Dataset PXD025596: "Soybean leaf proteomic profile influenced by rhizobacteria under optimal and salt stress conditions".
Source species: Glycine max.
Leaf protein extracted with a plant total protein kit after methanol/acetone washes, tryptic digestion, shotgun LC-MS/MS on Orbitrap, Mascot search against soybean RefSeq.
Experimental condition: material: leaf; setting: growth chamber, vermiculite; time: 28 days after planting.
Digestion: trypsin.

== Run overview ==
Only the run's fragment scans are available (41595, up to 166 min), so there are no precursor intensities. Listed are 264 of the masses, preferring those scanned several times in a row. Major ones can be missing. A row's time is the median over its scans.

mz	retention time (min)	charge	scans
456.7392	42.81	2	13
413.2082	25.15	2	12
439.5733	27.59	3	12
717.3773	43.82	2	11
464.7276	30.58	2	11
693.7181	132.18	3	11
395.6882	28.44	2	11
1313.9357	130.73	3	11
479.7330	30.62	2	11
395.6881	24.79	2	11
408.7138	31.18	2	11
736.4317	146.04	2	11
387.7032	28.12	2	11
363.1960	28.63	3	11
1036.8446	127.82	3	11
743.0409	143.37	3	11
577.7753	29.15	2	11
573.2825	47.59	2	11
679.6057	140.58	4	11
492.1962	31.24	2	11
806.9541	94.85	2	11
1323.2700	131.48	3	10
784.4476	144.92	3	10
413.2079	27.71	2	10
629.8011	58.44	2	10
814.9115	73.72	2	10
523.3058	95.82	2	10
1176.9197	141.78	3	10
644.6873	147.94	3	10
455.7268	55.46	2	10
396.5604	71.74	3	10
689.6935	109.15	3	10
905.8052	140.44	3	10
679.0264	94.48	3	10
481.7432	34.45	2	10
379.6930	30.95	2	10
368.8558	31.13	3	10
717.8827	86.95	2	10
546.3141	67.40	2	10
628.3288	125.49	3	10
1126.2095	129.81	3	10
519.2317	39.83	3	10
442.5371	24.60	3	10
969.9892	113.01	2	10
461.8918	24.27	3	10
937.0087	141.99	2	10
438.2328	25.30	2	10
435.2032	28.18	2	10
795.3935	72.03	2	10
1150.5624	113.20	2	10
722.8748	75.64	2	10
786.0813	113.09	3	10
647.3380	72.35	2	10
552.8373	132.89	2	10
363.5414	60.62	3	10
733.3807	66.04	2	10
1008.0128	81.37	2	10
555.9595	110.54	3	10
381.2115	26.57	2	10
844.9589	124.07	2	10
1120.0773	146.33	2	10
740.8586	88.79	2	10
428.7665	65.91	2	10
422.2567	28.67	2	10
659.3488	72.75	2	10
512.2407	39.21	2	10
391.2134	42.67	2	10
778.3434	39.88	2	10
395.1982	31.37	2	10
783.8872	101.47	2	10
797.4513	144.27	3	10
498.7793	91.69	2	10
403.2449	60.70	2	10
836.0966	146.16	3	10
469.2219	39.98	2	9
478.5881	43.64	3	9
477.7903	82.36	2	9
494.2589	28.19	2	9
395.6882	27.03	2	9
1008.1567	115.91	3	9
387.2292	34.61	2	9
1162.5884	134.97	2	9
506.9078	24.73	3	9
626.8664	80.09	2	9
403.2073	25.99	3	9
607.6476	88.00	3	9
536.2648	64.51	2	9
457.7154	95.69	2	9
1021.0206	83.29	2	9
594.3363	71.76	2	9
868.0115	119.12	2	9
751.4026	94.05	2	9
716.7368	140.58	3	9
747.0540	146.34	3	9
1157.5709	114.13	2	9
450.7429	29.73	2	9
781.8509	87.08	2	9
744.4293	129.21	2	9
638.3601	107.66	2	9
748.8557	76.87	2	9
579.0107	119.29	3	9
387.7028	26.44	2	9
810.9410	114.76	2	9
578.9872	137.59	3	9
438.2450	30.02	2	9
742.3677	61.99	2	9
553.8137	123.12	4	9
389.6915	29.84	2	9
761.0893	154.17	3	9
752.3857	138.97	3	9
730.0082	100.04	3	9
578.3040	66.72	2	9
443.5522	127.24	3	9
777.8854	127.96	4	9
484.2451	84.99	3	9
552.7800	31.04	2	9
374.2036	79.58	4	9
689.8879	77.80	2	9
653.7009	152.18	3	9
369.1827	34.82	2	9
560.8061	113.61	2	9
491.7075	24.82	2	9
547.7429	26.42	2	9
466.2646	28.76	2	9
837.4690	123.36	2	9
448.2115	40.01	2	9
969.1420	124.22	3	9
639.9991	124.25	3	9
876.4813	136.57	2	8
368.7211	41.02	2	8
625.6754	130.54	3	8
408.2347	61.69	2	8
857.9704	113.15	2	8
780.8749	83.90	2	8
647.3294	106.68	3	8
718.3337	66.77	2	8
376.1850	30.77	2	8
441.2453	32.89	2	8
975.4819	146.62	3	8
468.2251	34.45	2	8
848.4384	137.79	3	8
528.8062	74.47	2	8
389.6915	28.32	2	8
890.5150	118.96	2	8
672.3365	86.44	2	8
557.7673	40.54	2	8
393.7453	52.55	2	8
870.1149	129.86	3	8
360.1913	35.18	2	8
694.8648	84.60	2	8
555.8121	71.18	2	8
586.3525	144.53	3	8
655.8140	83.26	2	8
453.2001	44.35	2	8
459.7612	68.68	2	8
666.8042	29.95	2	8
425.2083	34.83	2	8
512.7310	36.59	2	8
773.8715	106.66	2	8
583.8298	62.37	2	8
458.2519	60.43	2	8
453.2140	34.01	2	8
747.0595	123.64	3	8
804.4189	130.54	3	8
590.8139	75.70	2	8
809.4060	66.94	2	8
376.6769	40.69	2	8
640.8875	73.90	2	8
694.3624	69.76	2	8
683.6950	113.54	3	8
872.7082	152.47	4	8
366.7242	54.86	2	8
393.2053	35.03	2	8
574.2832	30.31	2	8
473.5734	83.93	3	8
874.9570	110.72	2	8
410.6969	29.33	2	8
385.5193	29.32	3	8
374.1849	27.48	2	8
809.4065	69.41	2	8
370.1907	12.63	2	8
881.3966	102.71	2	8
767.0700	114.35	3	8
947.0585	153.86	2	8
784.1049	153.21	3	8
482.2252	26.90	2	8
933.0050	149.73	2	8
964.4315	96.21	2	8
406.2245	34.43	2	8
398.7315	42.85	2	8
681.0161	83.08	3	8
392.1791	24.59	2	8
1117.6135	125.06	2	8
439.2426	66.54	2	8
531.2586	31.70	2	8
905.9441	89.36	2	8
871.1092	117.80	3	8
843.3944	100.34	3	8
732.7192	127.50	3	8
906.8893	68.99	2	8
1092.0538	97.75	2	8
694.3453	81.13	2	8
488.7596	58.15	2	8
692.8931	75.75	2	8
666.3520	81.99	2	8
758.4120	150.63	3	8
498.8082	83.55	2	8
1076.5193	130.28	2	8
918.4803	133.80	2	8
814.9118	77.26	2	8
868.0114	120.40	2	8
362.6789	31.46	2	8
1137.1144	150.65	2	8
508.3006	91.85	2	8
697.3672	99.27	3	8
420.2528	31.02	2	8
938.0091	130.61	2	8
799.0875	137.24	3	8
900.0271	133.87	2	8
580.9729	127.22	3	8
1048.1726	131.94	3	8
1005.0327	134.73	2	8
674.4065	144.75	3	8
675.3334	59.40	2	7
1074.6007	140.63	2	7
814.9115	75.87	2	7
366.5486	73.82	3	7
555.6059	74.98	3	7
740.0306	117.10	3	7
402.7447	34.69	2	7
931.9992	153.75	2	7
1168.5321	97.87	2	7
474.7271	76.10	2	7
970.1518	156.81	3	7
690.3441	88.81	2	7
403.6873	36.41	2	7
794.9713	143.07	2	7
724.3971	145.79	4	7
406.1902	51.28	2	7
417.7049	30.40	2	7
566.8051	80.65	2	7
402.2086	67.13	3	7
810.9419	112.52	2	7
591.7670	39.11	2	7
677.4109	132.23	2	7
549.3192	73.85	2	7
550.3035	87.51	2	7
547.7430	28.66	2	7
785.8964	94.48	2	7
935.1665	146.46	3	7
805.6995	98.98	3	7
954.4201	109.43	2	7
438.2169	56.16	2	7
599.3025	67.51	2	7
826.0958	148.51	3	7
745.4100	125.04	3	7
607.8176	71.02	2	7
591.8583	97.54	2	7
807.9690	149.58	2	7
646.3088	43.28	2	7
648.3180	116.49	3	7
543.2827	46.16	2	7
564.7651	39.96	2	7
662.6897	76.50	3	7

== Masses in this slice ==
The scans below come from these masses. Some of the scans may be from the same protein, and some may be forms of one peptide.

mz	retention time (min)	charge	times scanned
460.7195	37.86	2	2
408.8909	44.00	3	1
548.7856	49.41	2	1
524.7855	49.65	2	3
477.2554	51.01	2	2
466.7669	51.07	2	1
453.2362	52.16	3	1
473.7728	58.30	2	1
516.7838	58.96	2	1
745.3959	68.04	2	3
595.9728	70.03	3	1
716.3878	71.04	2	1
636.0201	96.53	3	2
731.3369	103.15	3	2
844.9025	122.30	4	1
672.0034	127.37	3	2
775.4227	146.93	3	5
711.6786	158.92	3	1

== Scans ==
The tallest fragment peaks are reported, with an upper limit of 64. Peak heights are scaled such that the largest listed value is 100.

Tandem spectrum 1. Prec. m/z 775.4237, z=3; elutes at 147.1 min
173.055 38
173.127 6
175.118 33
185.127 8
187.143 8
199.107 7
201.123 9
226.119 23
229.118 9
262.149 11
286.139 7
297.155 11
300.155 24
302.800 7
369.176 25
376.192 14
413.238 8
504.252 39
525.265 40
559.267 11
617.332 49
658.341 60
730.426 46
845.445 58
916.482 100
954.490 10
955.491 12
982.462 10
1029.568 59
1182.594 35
Peak annotations: 173.127 is a2; 175.118 is y1; 185.127 is int. AL; 201.123 is b2; 226.119 is int. PQ; 229.118 is int. LD; 262.149 is y2; 297.155 is int. PQA; 300.155 is int. ALD; 376.192 is y3; 413.238 is int. ALDI; 504.252 is y4; 525.265 is int. PQALD; 559.267 is b5; 617.332 is y5; 658.341 is b6; 730.426 is y6; 845.445 is y7; 916.482 is y8; 954.490 is b9; 955.491 is b9 isotope; 1029.568 is y9; 1182.594 is b11
Candidate: VTDKDVPQALDILADILQNSR (confident, 99%)
Protein: mitochondrial processing peptidase (LOC100811552, I1KZ13)

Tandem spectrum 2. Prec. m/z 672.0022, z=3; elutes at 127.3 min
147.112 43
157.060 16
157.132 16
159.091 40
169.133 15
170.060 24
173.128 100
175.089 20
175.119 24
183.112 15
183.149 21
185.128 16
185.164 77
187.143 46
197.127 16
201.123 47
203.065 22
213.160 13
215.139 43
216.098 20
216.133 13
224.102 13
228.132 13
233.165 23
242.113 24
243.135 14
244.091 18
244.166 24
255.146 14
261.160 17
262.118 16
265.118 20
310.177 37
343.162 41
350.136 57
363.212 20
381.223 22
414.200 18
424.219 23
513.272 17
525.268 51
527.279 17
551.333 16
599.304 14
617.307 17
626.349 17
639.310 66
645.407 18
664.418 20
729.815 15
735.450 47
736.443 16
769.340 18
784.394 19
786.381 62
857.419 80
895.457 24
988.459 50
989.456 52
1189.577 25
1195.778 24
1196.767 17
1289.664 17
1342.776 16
Peak annotations: 147.112 is y1; 310.177 is y2; 343.162 is int. NEV; 414.200 is int. GINE; 424.219 is y3; 525.268 is y4; 527.279 is b5; 626.349 is b6; 639.310 is y5; 786.381 is y6; 857.419 is y7; 895.457 is b9-H2O; 988.459 is y8; 989.456 is y8 isotope
Candidate: IGINEVAESIMAFNTNYK (confident, 99%)
Protein: mitochondrial processing peptidase (LOC100811552, I1KZ13)

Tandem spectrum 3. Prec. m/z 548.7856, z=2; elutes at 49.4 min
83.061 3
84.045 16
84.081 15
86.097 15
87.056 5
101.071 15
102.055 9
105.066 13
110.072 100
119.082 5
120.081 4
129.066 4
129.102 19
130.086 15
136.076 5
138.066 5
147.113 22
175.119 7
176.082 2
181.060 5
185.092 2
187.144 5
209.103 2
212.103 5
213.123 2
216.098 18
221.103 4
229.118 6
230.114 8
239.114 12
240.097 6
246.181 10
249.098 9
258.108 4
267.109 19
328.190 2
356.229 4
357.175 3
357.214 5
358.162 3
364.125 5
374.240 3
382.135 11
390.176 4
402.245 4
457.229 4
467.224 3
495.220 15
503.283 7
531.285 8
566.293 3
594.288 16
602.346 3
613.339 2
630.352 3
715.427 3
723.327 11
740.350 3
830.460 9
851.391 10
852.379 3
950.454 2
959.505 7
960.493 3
Peak annotations: 84.045 is imm(E-H2O); 84.081 is imm(K-NH3); 86.097 is imm(L/I); 101.071 is imm(Q); 102.055 is imm(E); 110.072 is imm(H); 129.102 is y1-H2O; 130.086 is y1-NH3; 147.113 is y1; 229.118 is int. DI; 230.114 is int. EQ-CO; 239.114 is a2; 240.097 is int. EQ-H2O; 246.181 is y2; 249.098 is b2-H2O; 258.108 is int. EQ; 267.109 is b2; 356.229 is y3-H2O; 357.175 is int. VEQ; 357.214 is y3-NH3; 358.162 is int. EDI; 364.125 is b3-H2O; 374.240 is y3; 382.135 is b3; 457.229 is int. EDIV; 467.224 is b8-NH3^2+; 495.220 is b4; 503.283 is y4; 566.293 is a5; 594.288 is b5; 602.346 is y5; 715.427 is y6; 723.327 is b6; 830.460 is y7; 851.391 is b7; 950.454 is b8; 959.505 is y8
Candidate: HEDIVEQVK (confident, 99%)
Protein: mitochondrial processing peptidase (LOC100811552, I1KZ13)

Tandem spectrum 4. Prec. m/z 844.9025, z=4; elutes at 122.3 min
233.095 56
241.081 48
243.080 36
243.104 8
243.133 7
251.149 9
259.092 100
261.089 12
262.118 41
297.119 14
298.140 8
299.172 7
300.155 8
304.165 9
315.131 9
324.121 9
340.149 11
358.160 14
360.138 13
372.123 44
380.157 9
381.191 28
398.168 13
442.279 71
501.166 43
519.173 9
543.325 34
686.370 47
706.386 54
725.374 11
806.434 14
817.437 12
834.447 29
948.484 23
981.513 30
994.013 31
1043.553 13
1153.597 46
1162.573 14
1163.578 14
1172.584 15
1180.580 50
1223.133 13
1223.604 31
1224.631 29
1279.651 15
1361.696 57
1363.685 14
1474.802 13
Peak annotations: 233.095 is a2; 241.081 is int. EE-H2O; 243.080 is b2-H2O; 251.149 is int. HL; 259.092 is int. EE; 261.089 is b2; 297.119 is int. EGQ-H2O; 315.131 is int. EGQ; 340.149 is int. EEV-H2O; 358.160 is int. EEV; 360.138 is int. TEE; 372.123 is b3-H2O; 381.191 is int. HATA; 442.279 is y4; 501.166 is b4-H2O; 519.173 is b4; 543.325 is y5; 706.386 is y6; 806.434 is y14^2+; 834.447 is y7; 981.513 is y8; 994.013 is y17^2+; 1043.553 is y18^2+; 1153.597 is y10; 1163.578 is y20-H2O^2+; 1172.584 is y20^2+; 1223.133 is y21^2+; 1224.631 is y11; 1361.696 is y12; 1474.802 is y13
Candidate: EMEEVEGQTEEVIFDHLHATAFQYTPLGR (confident, 99%)
Protein: mitochondrial processing peptidase (LOC100811552, I1KZ13)
Probably mixed in: GFGFVTMSTIEELEK [z=2] - 262.118 is b3; 948.484 is y8; 1180.580 is y10; 1279.651 is y11

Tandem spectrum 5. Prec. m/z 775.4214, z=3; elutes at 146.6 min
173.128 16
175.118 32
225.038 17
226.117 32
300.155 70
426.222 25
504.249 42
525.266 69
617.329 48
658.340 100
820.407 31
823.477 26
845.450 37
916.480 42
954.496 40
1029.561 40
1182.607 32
The same precursor as scan 1 and at about the same time. The peaks in common include that scan's b9, b11, y1, y4, y5, y7, y8 and y9.
Peak annotations: 173.128 is a2; 175.118 is y1; 226.117 is int. PQ; 300.155 is int. ALD; 504.249 is y4; 525.266 is int. PQALD; 617.329 is y5; 658.340 is b6; 845.450 is y7; 916.480 is y8; 954.496 is b9; 1029.561 is y9; 1182.607 is b11
Candidate: VTDKDVPQALDILADILQNSR (fairly confident, 90%)
Protein: mitochondrial processing peptidase (LOC100811552, I1KZ13)

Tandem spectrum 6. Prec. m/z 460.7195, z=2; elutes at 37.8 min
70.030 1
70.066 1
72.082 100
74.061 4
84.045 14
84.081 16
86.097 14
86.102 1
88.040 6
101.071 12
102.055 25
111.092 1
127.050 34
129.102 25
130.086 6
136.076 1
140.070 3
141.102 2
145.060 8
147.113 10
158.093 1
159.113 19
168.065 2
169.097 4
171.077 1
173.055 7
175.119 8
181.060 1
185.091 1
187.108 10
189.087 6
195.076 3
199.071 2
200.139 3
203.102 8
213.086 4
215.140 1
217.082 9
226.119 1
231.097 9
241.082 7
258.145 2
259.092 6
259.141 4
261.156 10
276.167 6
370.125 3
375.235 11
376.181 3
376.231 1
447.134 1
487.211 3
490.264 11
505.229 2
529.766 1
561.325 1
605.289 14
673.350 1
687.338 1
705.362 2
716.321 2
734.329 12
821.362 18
Peak annotations: 72.082 is imm(V); 74.061 is imm(T); 84.045 is imm(E-H2O); 88.040 is imm(D); 102.055 is imm(E); 158.093 is y1-NH3; 159.113 is a2; 169.097 is b2-H2O; 175.119 is y1; 187.108 is b2; 189.087 is int. SE-CO; 199.071 is int. SE-H2O; 217.082 is int. SE; 259.141 is y2-NH3; 276.167 is y2; 375.235 is y3; 447.134 is int. SEDD; 490.264 is y4; 605.289 is y5; 716.321 is y6-H2O; 734.329 is y6; 821.362 is y7
Candidate: VSEDDVTR (confident, 99%)
Protein: mitochondrial processing peptidase (LOC100811552, I1KZ13)

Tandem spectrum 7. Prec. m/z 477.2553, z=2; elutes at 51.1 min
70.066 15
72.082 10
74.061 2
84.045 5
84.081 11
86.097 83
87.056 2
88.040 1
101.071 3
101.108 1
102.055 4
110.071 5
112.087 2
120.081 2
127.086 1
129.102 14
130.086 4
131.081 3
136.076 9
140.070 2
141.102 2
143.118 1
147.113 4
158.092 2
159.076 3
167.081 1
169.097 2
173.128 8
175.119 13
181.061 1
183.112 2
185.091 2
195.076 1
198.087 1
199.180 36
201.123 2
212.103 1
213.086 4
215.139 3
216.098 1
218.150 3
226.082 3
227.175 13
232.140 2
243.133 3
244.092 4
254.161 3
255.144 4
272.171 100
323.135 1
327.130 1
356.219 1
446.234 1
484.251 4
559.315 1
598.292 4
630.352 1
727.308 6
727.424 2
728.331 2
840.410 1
Peak annotations: 70.066 is imm(P); 84.045 is imm(E-H2O); 86.097 is imm(L/I); 87.056 is imm(N); 88.040 is imm(D); 102.055 is imm(E); 112.087 is imm(R-NH3); 158.092 is y1-NH3; 175.119 is y1; 185.091 is int. PD-CO; 199.180 is a2; 212.103 is int. NP; 213.086 is int. PD; 215.139 is int. LE-CO; 216.098 is int. EN-CO; 226.082 is int. EN-H2O; 227.175 is b2; 243.133 is int. LE; 244.092 is int. EN; 254.161 is y2-H2O; 255.144 is y2-NH3; 272.171 is y2; 327.130 is int. NPD; 356.219 is b3; 484.251 is y4; 598.292 is y5; 840.410 is y7
Candidate: LLENPDPR (confident, 99%)
Protein: a variant or close relative of mitochondrial processing peptidase (LOC100811552, I1KZ13)

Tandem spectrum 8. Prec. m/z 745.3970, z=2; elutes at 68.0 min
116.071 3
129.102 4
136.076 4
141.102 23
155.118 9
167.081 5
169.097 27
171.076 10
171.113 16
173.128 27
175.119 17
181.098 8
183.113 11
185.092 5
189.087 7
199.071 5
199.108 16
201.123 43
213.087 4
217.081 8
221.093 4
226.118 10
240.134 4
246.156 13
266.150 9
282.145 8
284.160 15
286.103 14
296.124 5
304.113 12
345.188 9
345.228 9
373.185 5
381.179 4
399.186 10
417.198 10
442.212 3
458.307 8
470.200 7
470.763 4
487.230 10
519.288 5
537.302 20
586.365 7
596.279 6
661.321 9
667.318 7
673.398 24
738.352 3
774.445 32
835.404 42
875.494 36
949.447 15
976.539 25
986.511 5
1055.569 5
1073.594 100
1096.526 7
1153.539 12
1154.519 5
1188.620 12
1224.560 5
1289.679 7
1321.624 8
Peak annotations: 171.076 is int. ST-H2O; 171.113 is int. VA; 173.128 is a2; 175.119 is y1; 181.098 is int. PT-H2O; 183.113 is b2-H2O; 185.092 is int. DP-CO; 189.087 is int. ST; 199.071 is int. TD-H2O; 199.108 is int. PT; 201.123 is b2; 213.087 is int. DP; 217.081 is int. TD; 246.156 is y2; 284.160 is b3-H2O; 286.103 is int. STD-H2O; 304.113 is int. STD; 345.228 is y3; 399.186 is b4-H2O; 417.198 is b4; 458.307 is y4; 537.302 is y10^2+; 586.365 is y5; 673.398 is y6; 774.445 is y7; 875.494 is y8; 976.539 is y9; 1073.594 is y10; 1188.620 is y11; 1289.679 is y12
Candidate: LSTDPTTTSQLVAR (confident, 99%)
Protein: mitochondrial processing peptidase (LOC100811552, I1KZ13)

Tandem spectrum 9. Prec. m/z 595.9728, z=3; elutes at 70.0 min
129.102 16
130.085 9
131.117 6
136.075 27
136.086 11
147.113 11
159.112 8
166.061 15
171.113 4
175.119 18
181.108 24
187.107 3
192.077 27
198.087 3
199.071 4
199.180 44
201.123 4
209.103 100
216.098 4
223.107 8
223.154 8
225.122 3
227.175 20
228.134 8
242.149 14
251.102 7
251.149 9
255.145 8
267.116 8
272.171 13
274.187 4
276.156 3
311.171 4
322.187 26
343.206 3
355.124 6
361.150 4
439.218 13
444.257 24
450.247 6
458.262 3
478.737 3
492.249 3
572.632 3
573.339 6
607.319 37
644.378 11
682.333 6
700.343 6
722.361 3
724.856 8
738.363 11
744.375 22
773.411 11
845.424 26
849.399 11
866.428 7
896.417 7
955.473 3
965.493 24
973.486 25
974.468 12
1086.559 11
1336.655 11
Peak annotations: 136.075 is imm(Y); 175.119 is y1; 181.108 is a2; 198.087 is int. QS-H2O; 209.103 is b2; 216.098 is int. QS; 223.107 is int. SY-CO; 223.154 is int. HL-CO; 242.149 is int. LQ; 251.102 is int. SY; 251.149 is int. HL; 255.145 is y2-NH3; 272.171 is y2; 322.187 is b3; 343.206 is y3; 444.257 is y4; 450.247 is b4; 478.737 is y8-NH3^2+; 607.319 is y5; 682.333 is b6-H2O; 700.343 is b6; 722.361 is b12^2+; 744.375 is y6; 845.424 is y7; 955.473 is y8-H2O; 973.486 is y8; 1086.559 is y9; 1336.655 is y11
Candidate: AHLQSYIQTHYTAPR (confident, 99%)
Protein: mitochondrial processing peptidase (LOC100811552, I1KZ13)

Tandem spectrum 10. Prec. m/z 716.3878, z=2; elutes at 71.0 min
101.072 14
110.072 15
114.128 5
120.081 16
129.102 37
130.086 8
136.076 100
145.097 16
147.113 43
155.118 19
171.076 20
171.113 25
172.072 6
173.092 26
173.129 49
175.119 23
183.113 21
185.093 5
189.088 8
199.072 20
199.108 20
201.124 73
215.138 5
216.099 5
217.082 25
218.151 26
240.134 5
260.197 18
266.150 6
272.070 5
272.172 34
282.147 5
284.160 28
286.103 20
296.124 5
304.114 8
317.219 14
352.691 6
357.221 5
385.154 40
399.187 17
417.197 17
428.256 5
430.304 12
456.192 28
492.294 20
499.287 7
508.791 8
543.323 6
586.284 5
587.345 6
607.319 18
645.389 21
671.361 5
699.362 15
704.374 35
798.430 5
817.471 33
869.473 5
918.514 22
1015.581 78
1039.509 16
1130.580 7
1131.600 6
Peak annotations: 101.072 is imm(Q); 129.102 is y1-H2O; 130.086 is y1-NH3; 147.113 is y1; 173.129 is a2; 183.113 is b2-H2O; 201.124 is b2; 218.151 is y2; 284.160 is b3-H2O; 286.103 is int. STD-H2O; 304.114 is int. STD; 317.219 is y3; 399.187 is b4-H2O; 417.197 is b4; 430.304 is y4; 499.287 is y10-H2O^2+; 586.284 is int. PTTASQ; 607.319 is y12-H2O^2+; 645.389 is y6; 817.471 is y8; 918.514 is y9; 1015.581 is y10
Candidate: LSTDPTTASQLVAK (confident, 99%)
Protein: a variant or close relative of mitochondrial processing peptidase (LOC100811552, I1KZ13)

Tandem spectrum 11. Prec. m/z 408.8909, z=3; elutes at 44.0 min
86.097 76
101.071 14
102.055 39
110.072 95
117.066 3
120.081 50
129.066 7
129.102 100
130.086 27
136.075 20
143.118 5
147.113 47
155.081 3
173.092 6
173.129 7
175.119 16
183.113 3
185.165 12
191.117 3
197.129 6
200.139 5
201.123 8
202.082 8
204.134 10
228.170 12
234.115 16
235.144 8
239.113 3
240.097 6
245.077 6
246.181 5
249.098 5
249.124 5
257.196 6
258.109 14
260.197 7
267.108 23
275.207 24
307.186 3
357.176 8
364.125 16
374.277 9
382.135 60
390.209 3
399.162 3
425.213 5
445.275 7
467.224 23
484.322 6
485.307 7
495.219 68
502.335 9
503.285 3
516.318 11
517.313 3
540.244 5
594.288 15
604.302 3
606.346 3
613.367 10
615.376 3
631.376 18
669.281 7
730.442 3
Against scan 3, the neutral mass is about 128.09 Da heavier. Shared peaks include that scan's b2, b3, b4, b5 and y1. Moved by the same mass: scan 3's y2 to 374.277 (y3 here), y3 to 502.335 (y4 here), y4 to 631.376 (y5 here), y5 to 730.442 (y6 here).
Peak annotations: 86.097 is imm(L/I); 101.071 is imm(Q); 102.055 is imm(E); 110.072 is imm(H); 129.102 is y1-H2O; 130.086 is y1-NH3; 147.113 is y1; 228.170 is int. VK; 239.113 is a2; 240.097 is int. EQ-H2O; 245.077 is int. ED; 249.098 is b2-H2O; 257.196 is y2-H2O; 258.109 is int. EQ; 267.108 is b2; 275.207 is y2; 307.186 is y5-H2O^2+; 357.176 is int. VEQ; 364.125 is b3-H2O; 374.277 is y3; 382.135 is b3; 467.224 is a4; 484.322 is y4-H2O; 485.307 is y4-NH3; 495.219 is b4; 502.335 is y4; 594.288 is b5; 613.367 is y5-H2O; 631.376 is y5; 730.442 is y6
Candidate: HEDIVEQVKK (confident, 99%)
Protein: mitochondrial processing peptidase (LOC100811552, I1KZ13)

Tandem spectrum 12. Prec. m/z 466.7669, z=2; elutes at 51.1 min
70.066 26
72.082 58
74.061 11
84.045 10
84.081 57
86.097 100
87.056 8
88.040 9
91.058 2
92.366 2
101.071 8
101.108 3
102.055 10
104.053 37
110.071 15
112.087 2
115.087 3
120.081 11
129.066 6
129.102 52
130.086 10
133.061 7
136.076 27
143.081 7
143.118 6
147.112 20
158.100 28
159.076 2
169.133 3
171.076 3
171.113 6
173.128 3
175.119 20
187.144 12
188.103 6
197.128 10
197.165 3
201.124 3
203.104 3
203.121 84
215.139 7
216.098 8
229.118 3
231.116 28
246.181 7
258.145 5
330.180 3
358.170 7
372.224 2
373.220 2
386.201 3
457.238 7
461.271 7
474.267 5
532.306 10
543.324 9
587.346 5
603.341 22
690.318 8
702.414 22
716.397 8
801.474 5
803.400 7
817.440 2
Peak annotations: 72.082 is imm(V); 84.081 is imm(K-NH3); 101.108 is imm(K); 104.053 is imm(M); 129.102 is y1-H2O; 130.086 is y1-NH3; 147.112 is y1; 203.121 is a2; 216.098 is int. ASG; 231.116 is b2; 246.181 is y2; 258.145 is y6-NH3^2+; 330.180 is b3; 461.271 is y5; 532.306 is y6; 603.341 is y7; 702.414 is y8; 801.474 is y9
Candidate: MVVAASGAVK (confident, 99%)
Protein: a variant or close relative of mitochondrial processing peptidase (LOC100811552, I1KZ13)

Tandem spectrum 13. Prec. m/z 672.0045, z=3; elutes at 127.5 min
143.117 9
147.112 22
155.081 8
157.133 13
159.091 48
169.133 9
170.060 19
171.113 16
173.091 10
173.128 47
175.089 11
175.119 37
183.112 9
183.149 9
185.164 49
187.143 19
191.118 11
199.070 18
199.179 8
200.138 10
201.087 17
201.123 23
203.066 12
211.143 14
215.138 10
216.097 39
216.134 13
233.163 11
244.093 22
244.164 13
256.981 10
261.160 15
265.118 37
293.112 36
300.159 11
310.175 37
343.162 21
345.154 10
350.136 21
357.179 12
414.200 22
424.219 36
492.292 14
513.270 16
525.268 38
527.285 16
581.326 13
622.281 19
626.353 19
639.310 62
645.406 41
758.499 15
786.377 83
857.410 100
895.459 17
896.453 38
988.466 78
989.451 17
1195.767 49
Same precursor as scan 2 and at about the same time. Shared peaks include that scan's y1, y2, y3, y4, y5, y6, y7 and y8.
Peak annotations: 143.117 is a2; 147.112 is y1; 171.113 is b2; 173.091 is int. AE-CO; 173.128 is int. SI-CO; 183.112 is int. SI-H2O; 201.087 is int. AE; 201.123 is int. SI; 216.097 is int. NT; 244.093 is int. NE; 310.175 is y2; 343.162 is int. NEV; 357.179 is int. INE; 414.200 is int. GINE; 424.219 is y3; 525.268 is y4; 527.285 is b5; 622.281 is y5-NH3; 626.353 is b6; 639.310 is y5; 786.377 is y6; 857.410 is y7; 895.459 is b9-H2O; 896.453 is b9-NH3; 988.466 is y8
Candidate: IGINEVAESIMAFNTNYK (confident, 99%)
Protein: mitochondrial processing peptidase (LOC100811552, I1KZ13)

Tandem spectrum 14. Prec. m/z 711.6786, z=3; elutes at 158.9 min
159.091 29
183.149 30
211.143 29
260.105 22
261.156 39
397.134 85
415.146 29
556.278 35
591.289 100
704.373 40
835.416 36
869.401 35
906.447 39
Peak annotations: 159.091 is imm(W); 183.149 is int. IP-CO; 211.143 is int. IP; 260.105 is int. MQ; 261.156 is y2; 397.134 is b4-H2O; 415.146 is b4; 591.289 is y5; 704.373 is y6; 835.416 is y7; 869.401 is b8; 906.447 is y8
Candidate: DPDSIPLMVMQAMLGSWNK (fairly confident, 90%)
Protein: mitochondrial processing peptidase (LOC100811552, I1KZ13)

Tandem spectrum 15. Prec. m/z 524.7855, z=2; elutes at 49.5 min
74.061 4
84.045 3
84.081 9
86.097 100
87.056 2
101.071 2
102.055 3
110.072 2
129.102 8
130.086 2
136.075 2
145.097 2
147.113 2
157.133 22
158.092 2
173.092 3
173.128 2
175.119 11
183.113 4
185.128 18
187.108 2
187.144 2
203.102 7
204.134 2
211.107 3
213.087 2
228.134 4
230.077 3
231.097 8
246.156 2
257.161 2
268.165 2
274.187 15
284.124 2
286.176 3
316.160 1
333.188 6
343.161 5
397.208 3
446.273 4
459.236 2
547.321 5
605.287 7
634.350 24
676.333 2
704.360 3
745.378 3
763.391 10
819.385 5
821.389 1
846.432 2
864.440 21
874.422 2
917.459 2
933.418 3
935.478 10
Peak annotations: 74.061 is imm(T); 84.045 is imm(E-H2O); 86.097 is imm(L/I); 102.055 is imm(E); 145.097 is int. AT-CO; 157.133 is a2; 158.092 is y1-NH3; 173.092 is int. AT; 175.119 is y1; 185.128 is b2; 203.102 is int. TE-CO; 213.087 is int. TE-H2O; 231.097 is int. TE; 246.156 is y2; 268.165 is b3-H2O; 286.176 is b3; 316.160 is y3-NH3; 333.188 is y3; 397.208 is b4-H2O; 446.273 is y4; 459.236 is y9-H2O^2+; 547.321 is y5; 634.350 is y6; 745.378 is y7-H2O; 763.391 is y7; 846.432 is y8-H2O; 864.440 is y8; 935.478 is y9
Candidate: IATESTLSAR (confident, 99%)
Protein: mitochondrial processing peptidase (LOC100811552, I1KZ13)

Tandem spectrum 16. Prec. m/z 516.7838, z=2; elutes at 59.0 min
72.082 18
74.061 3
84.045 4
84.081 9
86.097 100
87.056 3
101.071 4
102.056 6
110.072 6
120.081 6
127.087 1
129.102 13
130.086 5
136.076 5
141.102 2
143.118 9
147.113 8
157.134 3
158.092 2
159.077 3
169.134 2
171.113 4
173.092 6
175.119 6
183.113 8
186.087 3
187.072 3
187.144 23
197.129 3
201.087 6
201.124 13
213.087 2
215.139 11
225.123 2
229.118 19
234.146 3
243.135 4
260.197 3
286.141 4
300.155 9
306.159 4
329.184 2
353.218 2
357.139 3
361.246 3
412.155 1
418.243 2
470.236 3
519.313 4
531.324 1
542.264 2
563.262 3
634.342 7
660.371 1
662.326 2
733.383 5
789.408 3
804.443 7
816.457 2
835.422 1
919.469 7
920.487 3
Peak annotations: 72.082 is imm(V); 74.061 is imm(T); 84.081 is imm(K-NH3); 86.097 is imm(L/I); 129.102 is y1-H2O; 130.086 is y1-NH3; 143.118 is int. AV-CO; 147.113 is y1; 159.077 is int. AS; 171.113 is int. AV; 187.072 is int. DA; 187.144 is int. TI-CO; 197.129 is int. TI-H2O; 201.124 is a2; 215.139 is int. TI; 229.118 is b2; 260.197 is y2; 286.141 is int. DAV; 300.155 is b3; 361.246 is y3; 519.313 is y5; 634.342 is y6; 804.443 is y8; 919.469 is y9
Candidate: IDAVDASTIK (confident, 99%)
Protein: mitochondrial processing peptidase (LOC100811552, I1KZ13)

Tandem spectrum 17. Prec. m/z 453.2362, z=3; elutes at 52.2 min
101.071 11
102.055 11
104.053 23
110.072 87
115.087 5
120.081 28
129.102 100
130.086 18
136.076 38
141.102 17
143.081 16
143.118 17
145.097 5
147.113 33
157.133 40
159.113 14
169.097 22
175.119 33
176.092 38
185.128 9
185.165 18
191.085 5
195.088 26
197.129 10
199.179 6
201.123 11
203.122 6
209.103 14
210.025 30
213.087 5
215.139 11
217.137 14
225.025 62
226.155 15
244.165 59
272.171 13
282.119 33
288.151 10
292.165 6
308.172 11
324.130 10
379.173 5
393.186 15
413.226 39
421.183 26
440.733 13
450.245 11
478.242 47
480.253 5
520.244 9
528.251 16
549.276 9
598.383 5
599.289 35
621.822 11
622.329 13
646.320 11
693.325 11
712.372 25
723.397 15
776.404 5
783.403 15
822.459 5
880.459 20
Peak annotations: 110.072 is imm(H); 175.119 is y1; 195.088 is b2; 282.119 is b3; 288.151 is b6^2+; 324.130 is int. ADH; 379.173 is b4; 413.226 is y3; 440.733 is y8^2+; 450.245 is a5; 478.242 is b5; 528.251 is y4; 599.289 is y5; 646.320 is b7; 712.372 is y6; 783.403 is y7; 880.459 is y8
Candidate: HGSPVPALADHTR (confident, 99%)
Protein: a variant or close relative of mitochondrial processing peptidase (LOC100811552, I1KZ13)

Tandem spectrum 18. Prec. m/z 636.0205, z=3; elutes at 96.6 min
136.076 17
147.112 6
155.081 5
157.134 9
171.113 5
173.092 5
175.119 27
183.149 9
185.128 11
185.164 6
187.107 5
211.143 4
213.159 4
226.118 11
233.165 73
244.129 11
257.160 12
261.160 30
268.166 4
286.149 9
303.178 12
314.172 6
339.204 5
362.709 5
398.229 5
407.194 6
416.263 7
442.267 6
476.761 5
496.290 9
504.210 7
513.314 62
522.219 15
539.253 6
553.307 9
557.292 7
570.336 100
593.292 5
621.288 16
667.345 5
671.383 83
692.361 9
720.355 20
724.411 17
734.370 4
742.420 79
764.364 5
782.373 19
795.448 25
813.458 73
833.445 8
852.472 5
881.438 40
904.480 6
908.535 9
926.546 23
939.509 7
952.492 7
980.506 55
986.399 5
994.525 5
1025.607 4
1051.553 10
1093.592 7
Peak annotations: 136.076 is imm(Y); 155.081 is int. GP; 157.134 is int. IA-CO; 173.092 is int. AT; 175.119 is y1; 183.149 is int. PI-CO; 185.128 is int. IA; 185.164 is int. VI-CO; 211.143 is int. PI; 213.159 is int. VI; 233.165 is a2; 244.129 is int. DK; 257.160 is y4^2+; 261.160 is b2; 268.166 is int. GPI; 286.149 is y2-NH3; 303.178 is y2; 314.172 is int. DVV; 339.204 is int. PIQ; 362.709 is y7-H2O^2+; 398.229 is y8-H2O^2+; 407.194 is int. YDK; 416.263 is y3; 442.267 is int. KDVV; 496.290 is y4-NH3; 513.314 is y4; 522.219 is int. YDKD; 539.253 is b4; 553.307 is y5-NH3; 570.336 is y5; 667.345 is b5; 671.383 is y6; 724.411 is y7-H2O; 742.420 is y7; 764.364 is b6-H2O; 782.373 is b6; 795.448 is y8-H2O; 813.458 is y8; 881.438 is b7; 908.535 is y9-H2O; 926.546 is y9; 980.506 is b8; 1025.607 is y10; 1093.592 is b9
Candidate: FIYDKDVVIAATGPIQR (confident, 99%)
Protein: mitochondrial processing peptidase (LOC100811552, I1KZ13)

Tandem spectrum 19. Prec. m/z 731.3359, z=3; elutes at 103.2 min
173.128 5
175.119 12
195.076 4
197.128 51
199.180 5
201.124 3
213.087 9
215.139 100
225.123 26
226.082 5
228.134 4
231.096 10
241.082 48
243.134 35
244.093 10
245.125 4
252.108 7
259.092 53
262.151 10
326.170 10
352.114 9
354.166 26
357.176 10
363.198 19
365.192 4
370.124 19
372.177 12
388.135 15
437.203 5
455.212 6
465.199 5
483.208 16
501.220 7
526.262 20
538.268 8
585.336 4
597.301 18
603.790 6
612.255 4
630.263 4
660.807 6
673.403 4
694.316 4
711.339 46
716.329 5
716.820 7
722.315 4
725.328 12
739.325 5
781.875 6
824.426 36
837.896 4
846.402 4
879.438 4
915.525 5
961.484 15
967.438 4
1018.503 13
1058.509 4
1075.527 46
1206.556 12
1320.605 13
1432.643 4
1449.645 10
Peak annotations: 175.119 is y1; 215.139 is a2; 225.123 is b2-H2O; 226.082 is int. EN-H2O; 228.134 is int. LN; 231.096 is int. EE-CO; 241.082 is int. EE-H2O; 243.134 is b2; 244.093 is int. EN; 245.125 is y2-NH3; 252.108 is int. GGH; 259.092 is int. EE; 262.151 is y2; 354.166 is b3-H2O; 357.176 is int. IEN; 363.198 is y3; 365.192 is int. HLN; 370.124 is int. EEE-H2O; 372.177 is b3; 388.135 is int. EEE; 483.208 is b4-H2O; 501.220 is b4; 526.262 is y4; 538.268 is y10^2+; 597.301 is y5; 603.790 is y11^2+; 612.255 is b5-H2O; 630.263 is b5; 660.807 is y12^2+; 694.316 is y6-NH3; 711.339 is y6; 716.329 is y13-H2O^2+; 716.820 is y13-NH3^2+; 725.328 is y13^2+; 781.875 is y14^2+; 824.426 is y7; 846.402 is y15^2+; 961.484 is y8; 1018.503 is y9; 1058.509 is y10-NH3; 1075.527 is y10; 1206.556 is y11; 1320.605 is y12; 1432.643 is y13-NH3; 1449.645 is y13
Candidate: ELEEEIENMGGHLNAYTSR (confident, 99%)
Protein: mitochondrial processing peptidase (LOC100811552, I1KZ13)

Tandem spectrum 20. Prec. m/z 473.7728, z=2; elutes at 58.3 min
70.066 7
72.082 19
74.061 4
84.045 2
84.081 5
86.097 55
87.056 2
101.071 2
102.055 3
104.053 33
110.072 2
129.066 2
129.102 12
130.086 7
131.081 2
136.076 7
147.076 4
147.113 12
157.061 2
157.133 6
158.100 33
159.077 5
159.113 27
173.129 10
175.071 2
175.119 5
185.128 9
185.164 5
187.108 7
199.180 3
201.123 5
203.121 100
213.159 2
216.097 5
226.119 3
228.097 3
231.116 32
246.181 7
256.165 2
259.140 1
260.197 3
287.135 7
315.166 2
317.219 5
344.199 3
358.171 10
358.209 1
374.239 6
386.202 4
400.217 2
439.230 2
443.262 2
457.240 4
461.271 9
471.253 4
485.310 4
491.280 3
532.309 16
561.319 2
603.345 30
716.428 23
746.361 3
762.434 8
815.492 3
Peak annotations: 72.082 is imm(V); 84.081 is imm(K-NH3); 86.097 is imm(L/I); 101.071 is int. GA-CO; 104.053 is imm(M); 129.066 is int. GA; 129.102 is y1-H2O; 130.086 is y1-NH3; 131.081 is int. AS-CO; 147.113 is y1; 157.133 is int. IA-CO; 159.077 is int. AS; 185.128 is int. IA; 185.164 is int. VI-CO; 203.121 is a2; 213.159 is int. VI; 216.097 is int. ASG; 231.116 is b2; 246.181 is y2; 256.165 is int. IAA; 287.135 is int. AASG; 315.166 is int. SGAV; 317.219 is y3; 344.199 is b3; 374.239 is y4; 443.262 is y5-H2O; 461.271 is y5; 532.309 is y6; 603.345 is y7; 716.428 is y8; 815.492 is y9
Candidate: MVIAASGAVK (confident, 99%)
Protein: mitochondrial processing peptidase (LOC100811552, I1KZ13)

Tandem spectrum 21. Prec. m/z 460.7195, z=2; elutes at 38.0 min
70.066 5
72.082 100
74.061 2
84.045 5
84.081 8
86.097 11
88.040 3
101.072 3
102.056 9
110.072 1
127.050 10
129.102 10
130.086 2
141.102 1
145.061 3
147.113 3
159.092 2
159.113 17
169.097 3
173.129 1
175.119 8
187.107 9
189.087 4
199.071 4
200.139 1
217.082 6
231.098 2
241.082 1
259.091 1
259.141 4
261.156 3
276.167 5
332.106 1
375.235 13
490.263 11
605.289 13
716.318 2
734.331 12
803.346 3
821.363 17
The same precursor as scan 6 and at about the same time. Recurring here: scan 6's b2, y1, y2, y3, y4, y5, y6 and y7.
Peak annotations: 72.082 is imm(V); 74.061 is imm(T); 84.045 is imm(E-H2O); 88.040 is imm(D); 102.056 is imm(E); 159.113 is a2; 169.097 is b2-H2O; 175.119 is y1; 187.107 is b2; 189.087 is int. SE-CO; 199.071 is int. SE-H2O; 217.082 is int. SE; 259.141 is y2-NH3; 276.167 is y2; 332.106 is int. SED; 375.235 is y3; 490.263 is y4; 605.289 is y5; 716.318 is y6-H2O; 734.331 is y6; 821.363 is y7
Candidate: VSEDDVTR (confident, 99%)
Protein: mitochondrial processing peptidase (LOC100811552, I1KZ13)

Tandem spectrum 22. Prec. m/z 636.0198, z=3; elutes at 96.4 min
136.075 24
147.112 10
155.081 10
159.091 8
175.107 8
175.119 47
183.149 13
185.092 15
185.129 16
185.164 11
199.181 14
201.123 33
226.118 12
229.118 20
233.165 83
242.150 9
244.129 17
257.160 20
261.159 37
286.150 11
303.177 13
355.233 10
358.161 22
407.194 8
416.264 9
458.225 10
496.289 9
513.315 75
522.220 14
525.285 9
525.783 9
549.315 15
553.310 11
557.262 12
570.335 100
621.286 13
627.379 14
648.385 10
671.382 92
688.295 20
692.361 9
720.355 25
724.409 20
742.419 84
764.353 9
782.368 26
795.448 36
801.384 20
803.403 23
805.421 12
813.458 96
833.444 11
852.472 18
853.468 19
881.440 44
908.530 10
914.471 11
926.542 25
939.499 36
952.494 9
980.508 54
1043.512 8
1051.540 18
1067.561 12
Same precursor as scan 18 and at about the same time. The peaks in common include scan 18's y3, y4, y4^2+, y5, y6, y7, y8 and y9.
Peak annotations: 136.075 is imm(Y); 155.081 is int. GP; 175.119 is y1; 185.129 is int. IA; 233.165 is a2; 242.150 is int. IQ; 244.129 is int. DK; 257.160 is y4^2+; 261.159 is b2; 286.150 is y2-NH3; 303.177 is y2; 355.233 is int. VIAA; 407.194 is int. YDK; 416.264 is y3; 458.225 is int. DKDV; 496.289 is y4-NH3; 513.315 is y4; 522.220 is int. YDKD; 553.310 is y5-NH3; 570.335 is y5; 671.382 is y6; 724.409 is y7-H2O; 742.419 is y7; 764.353 is b6-H2O; 782.368 is b6; 795.448 is y8-H2O; 813.458 is y8; 881.440 is b7; 908.530 is y9-H2O; 926.542 is y9; 980.508 is b8
Candidate: FIYDKDVVIAATGPIQR (confident, 99%)
Protein: mitochondrial processing peptidase (LOC100811552, I1KZ13)
Probably mixed in: DLELLMMHNR [z=2] - 229.118 is b2; 358.161 is b3; 557.262 is y4; 801.384 is y6; 914.471 is y7; 1043.512 is y8

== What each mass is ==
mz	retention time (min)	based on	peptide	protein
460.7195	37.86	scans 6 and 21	VSEDDVTR	mitochondrial processing peptidase (I1KZ13)
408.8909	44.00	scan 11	HEDIVEQVKK	mitochondrial processing peptidase (I1KZ13)
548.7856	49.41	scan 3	HEDIVEQVK	mitochondrial processing peptidase (I1KZ13)
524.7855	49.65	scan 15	IATESTLSAR	mitochondrial processing peptidase (I1KZ13)
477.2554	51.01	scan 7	LLENPDPR	a variant or close relative of mitochondrial processing peptidase (I1KZ13)
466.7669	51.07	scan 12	MVVAASGAVK	a variant or close relative of mitochondrial processing peptidase (I1KZ13)
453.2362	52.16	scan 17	HGSPVPALADHTR	a variant or close relative of mitochondrial processing peptidase (I1KZ13)
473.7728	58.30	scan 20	MVIAASGAVK	mitochondrial processing peptidase (I1KZ13)
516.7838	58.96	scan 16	IDAVDASTIK	mitochondrial processing peptidase (I1KZ13)
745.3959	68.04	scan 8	LSTDPTTTSQLVAR	mitochondrial processing peptidase (I1KZ13)
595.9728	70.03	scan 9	AHLQSYIQTHYTAPR	mitochondrial processing peptidase (I1KZ13)
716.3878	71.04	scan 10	LSTDPTTASQLVAK	a variant or close relative of mitochondrial processing peptidase (I1KZ13)
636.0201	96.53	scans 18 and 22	FIYDKDVVIAATGPIQR	mitochondrial processing peptidase (I1KZ13)
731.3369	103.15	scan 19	ELEEEIENMGGHLNAYTSR	mitochondrial processing peptidase (I1KZ13)
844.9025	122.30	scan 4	EMEEVEGQTEEVIFDHLHATAFQYTPLGR	mitochondrial processing peptidase (I1KZ13)
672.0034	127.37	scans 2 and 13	IGINEVAESIMAFNTNYK	mitochondrial processing peptidase (I1KZ13)
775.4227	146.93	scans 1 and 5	VTDKDVPQALDILADILQNSR	mitochondrial processing peptidase (I1KZ13)
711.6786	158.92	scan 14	DPDSIPLMVMQAMLGSWNK	mitochondrial processing peptidase (I1KZ13)

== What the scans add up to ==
- Scans 1, 2, 3, 4, 5, 6, 7, 8, 9, 10, 11, 12, 13, 14, 15, 16, 17, 18, 19, 20, 21 and 22: 18 peptides of mitochondrial processing peptidase (LOC100811552, I1KZ13) or of its close relatives.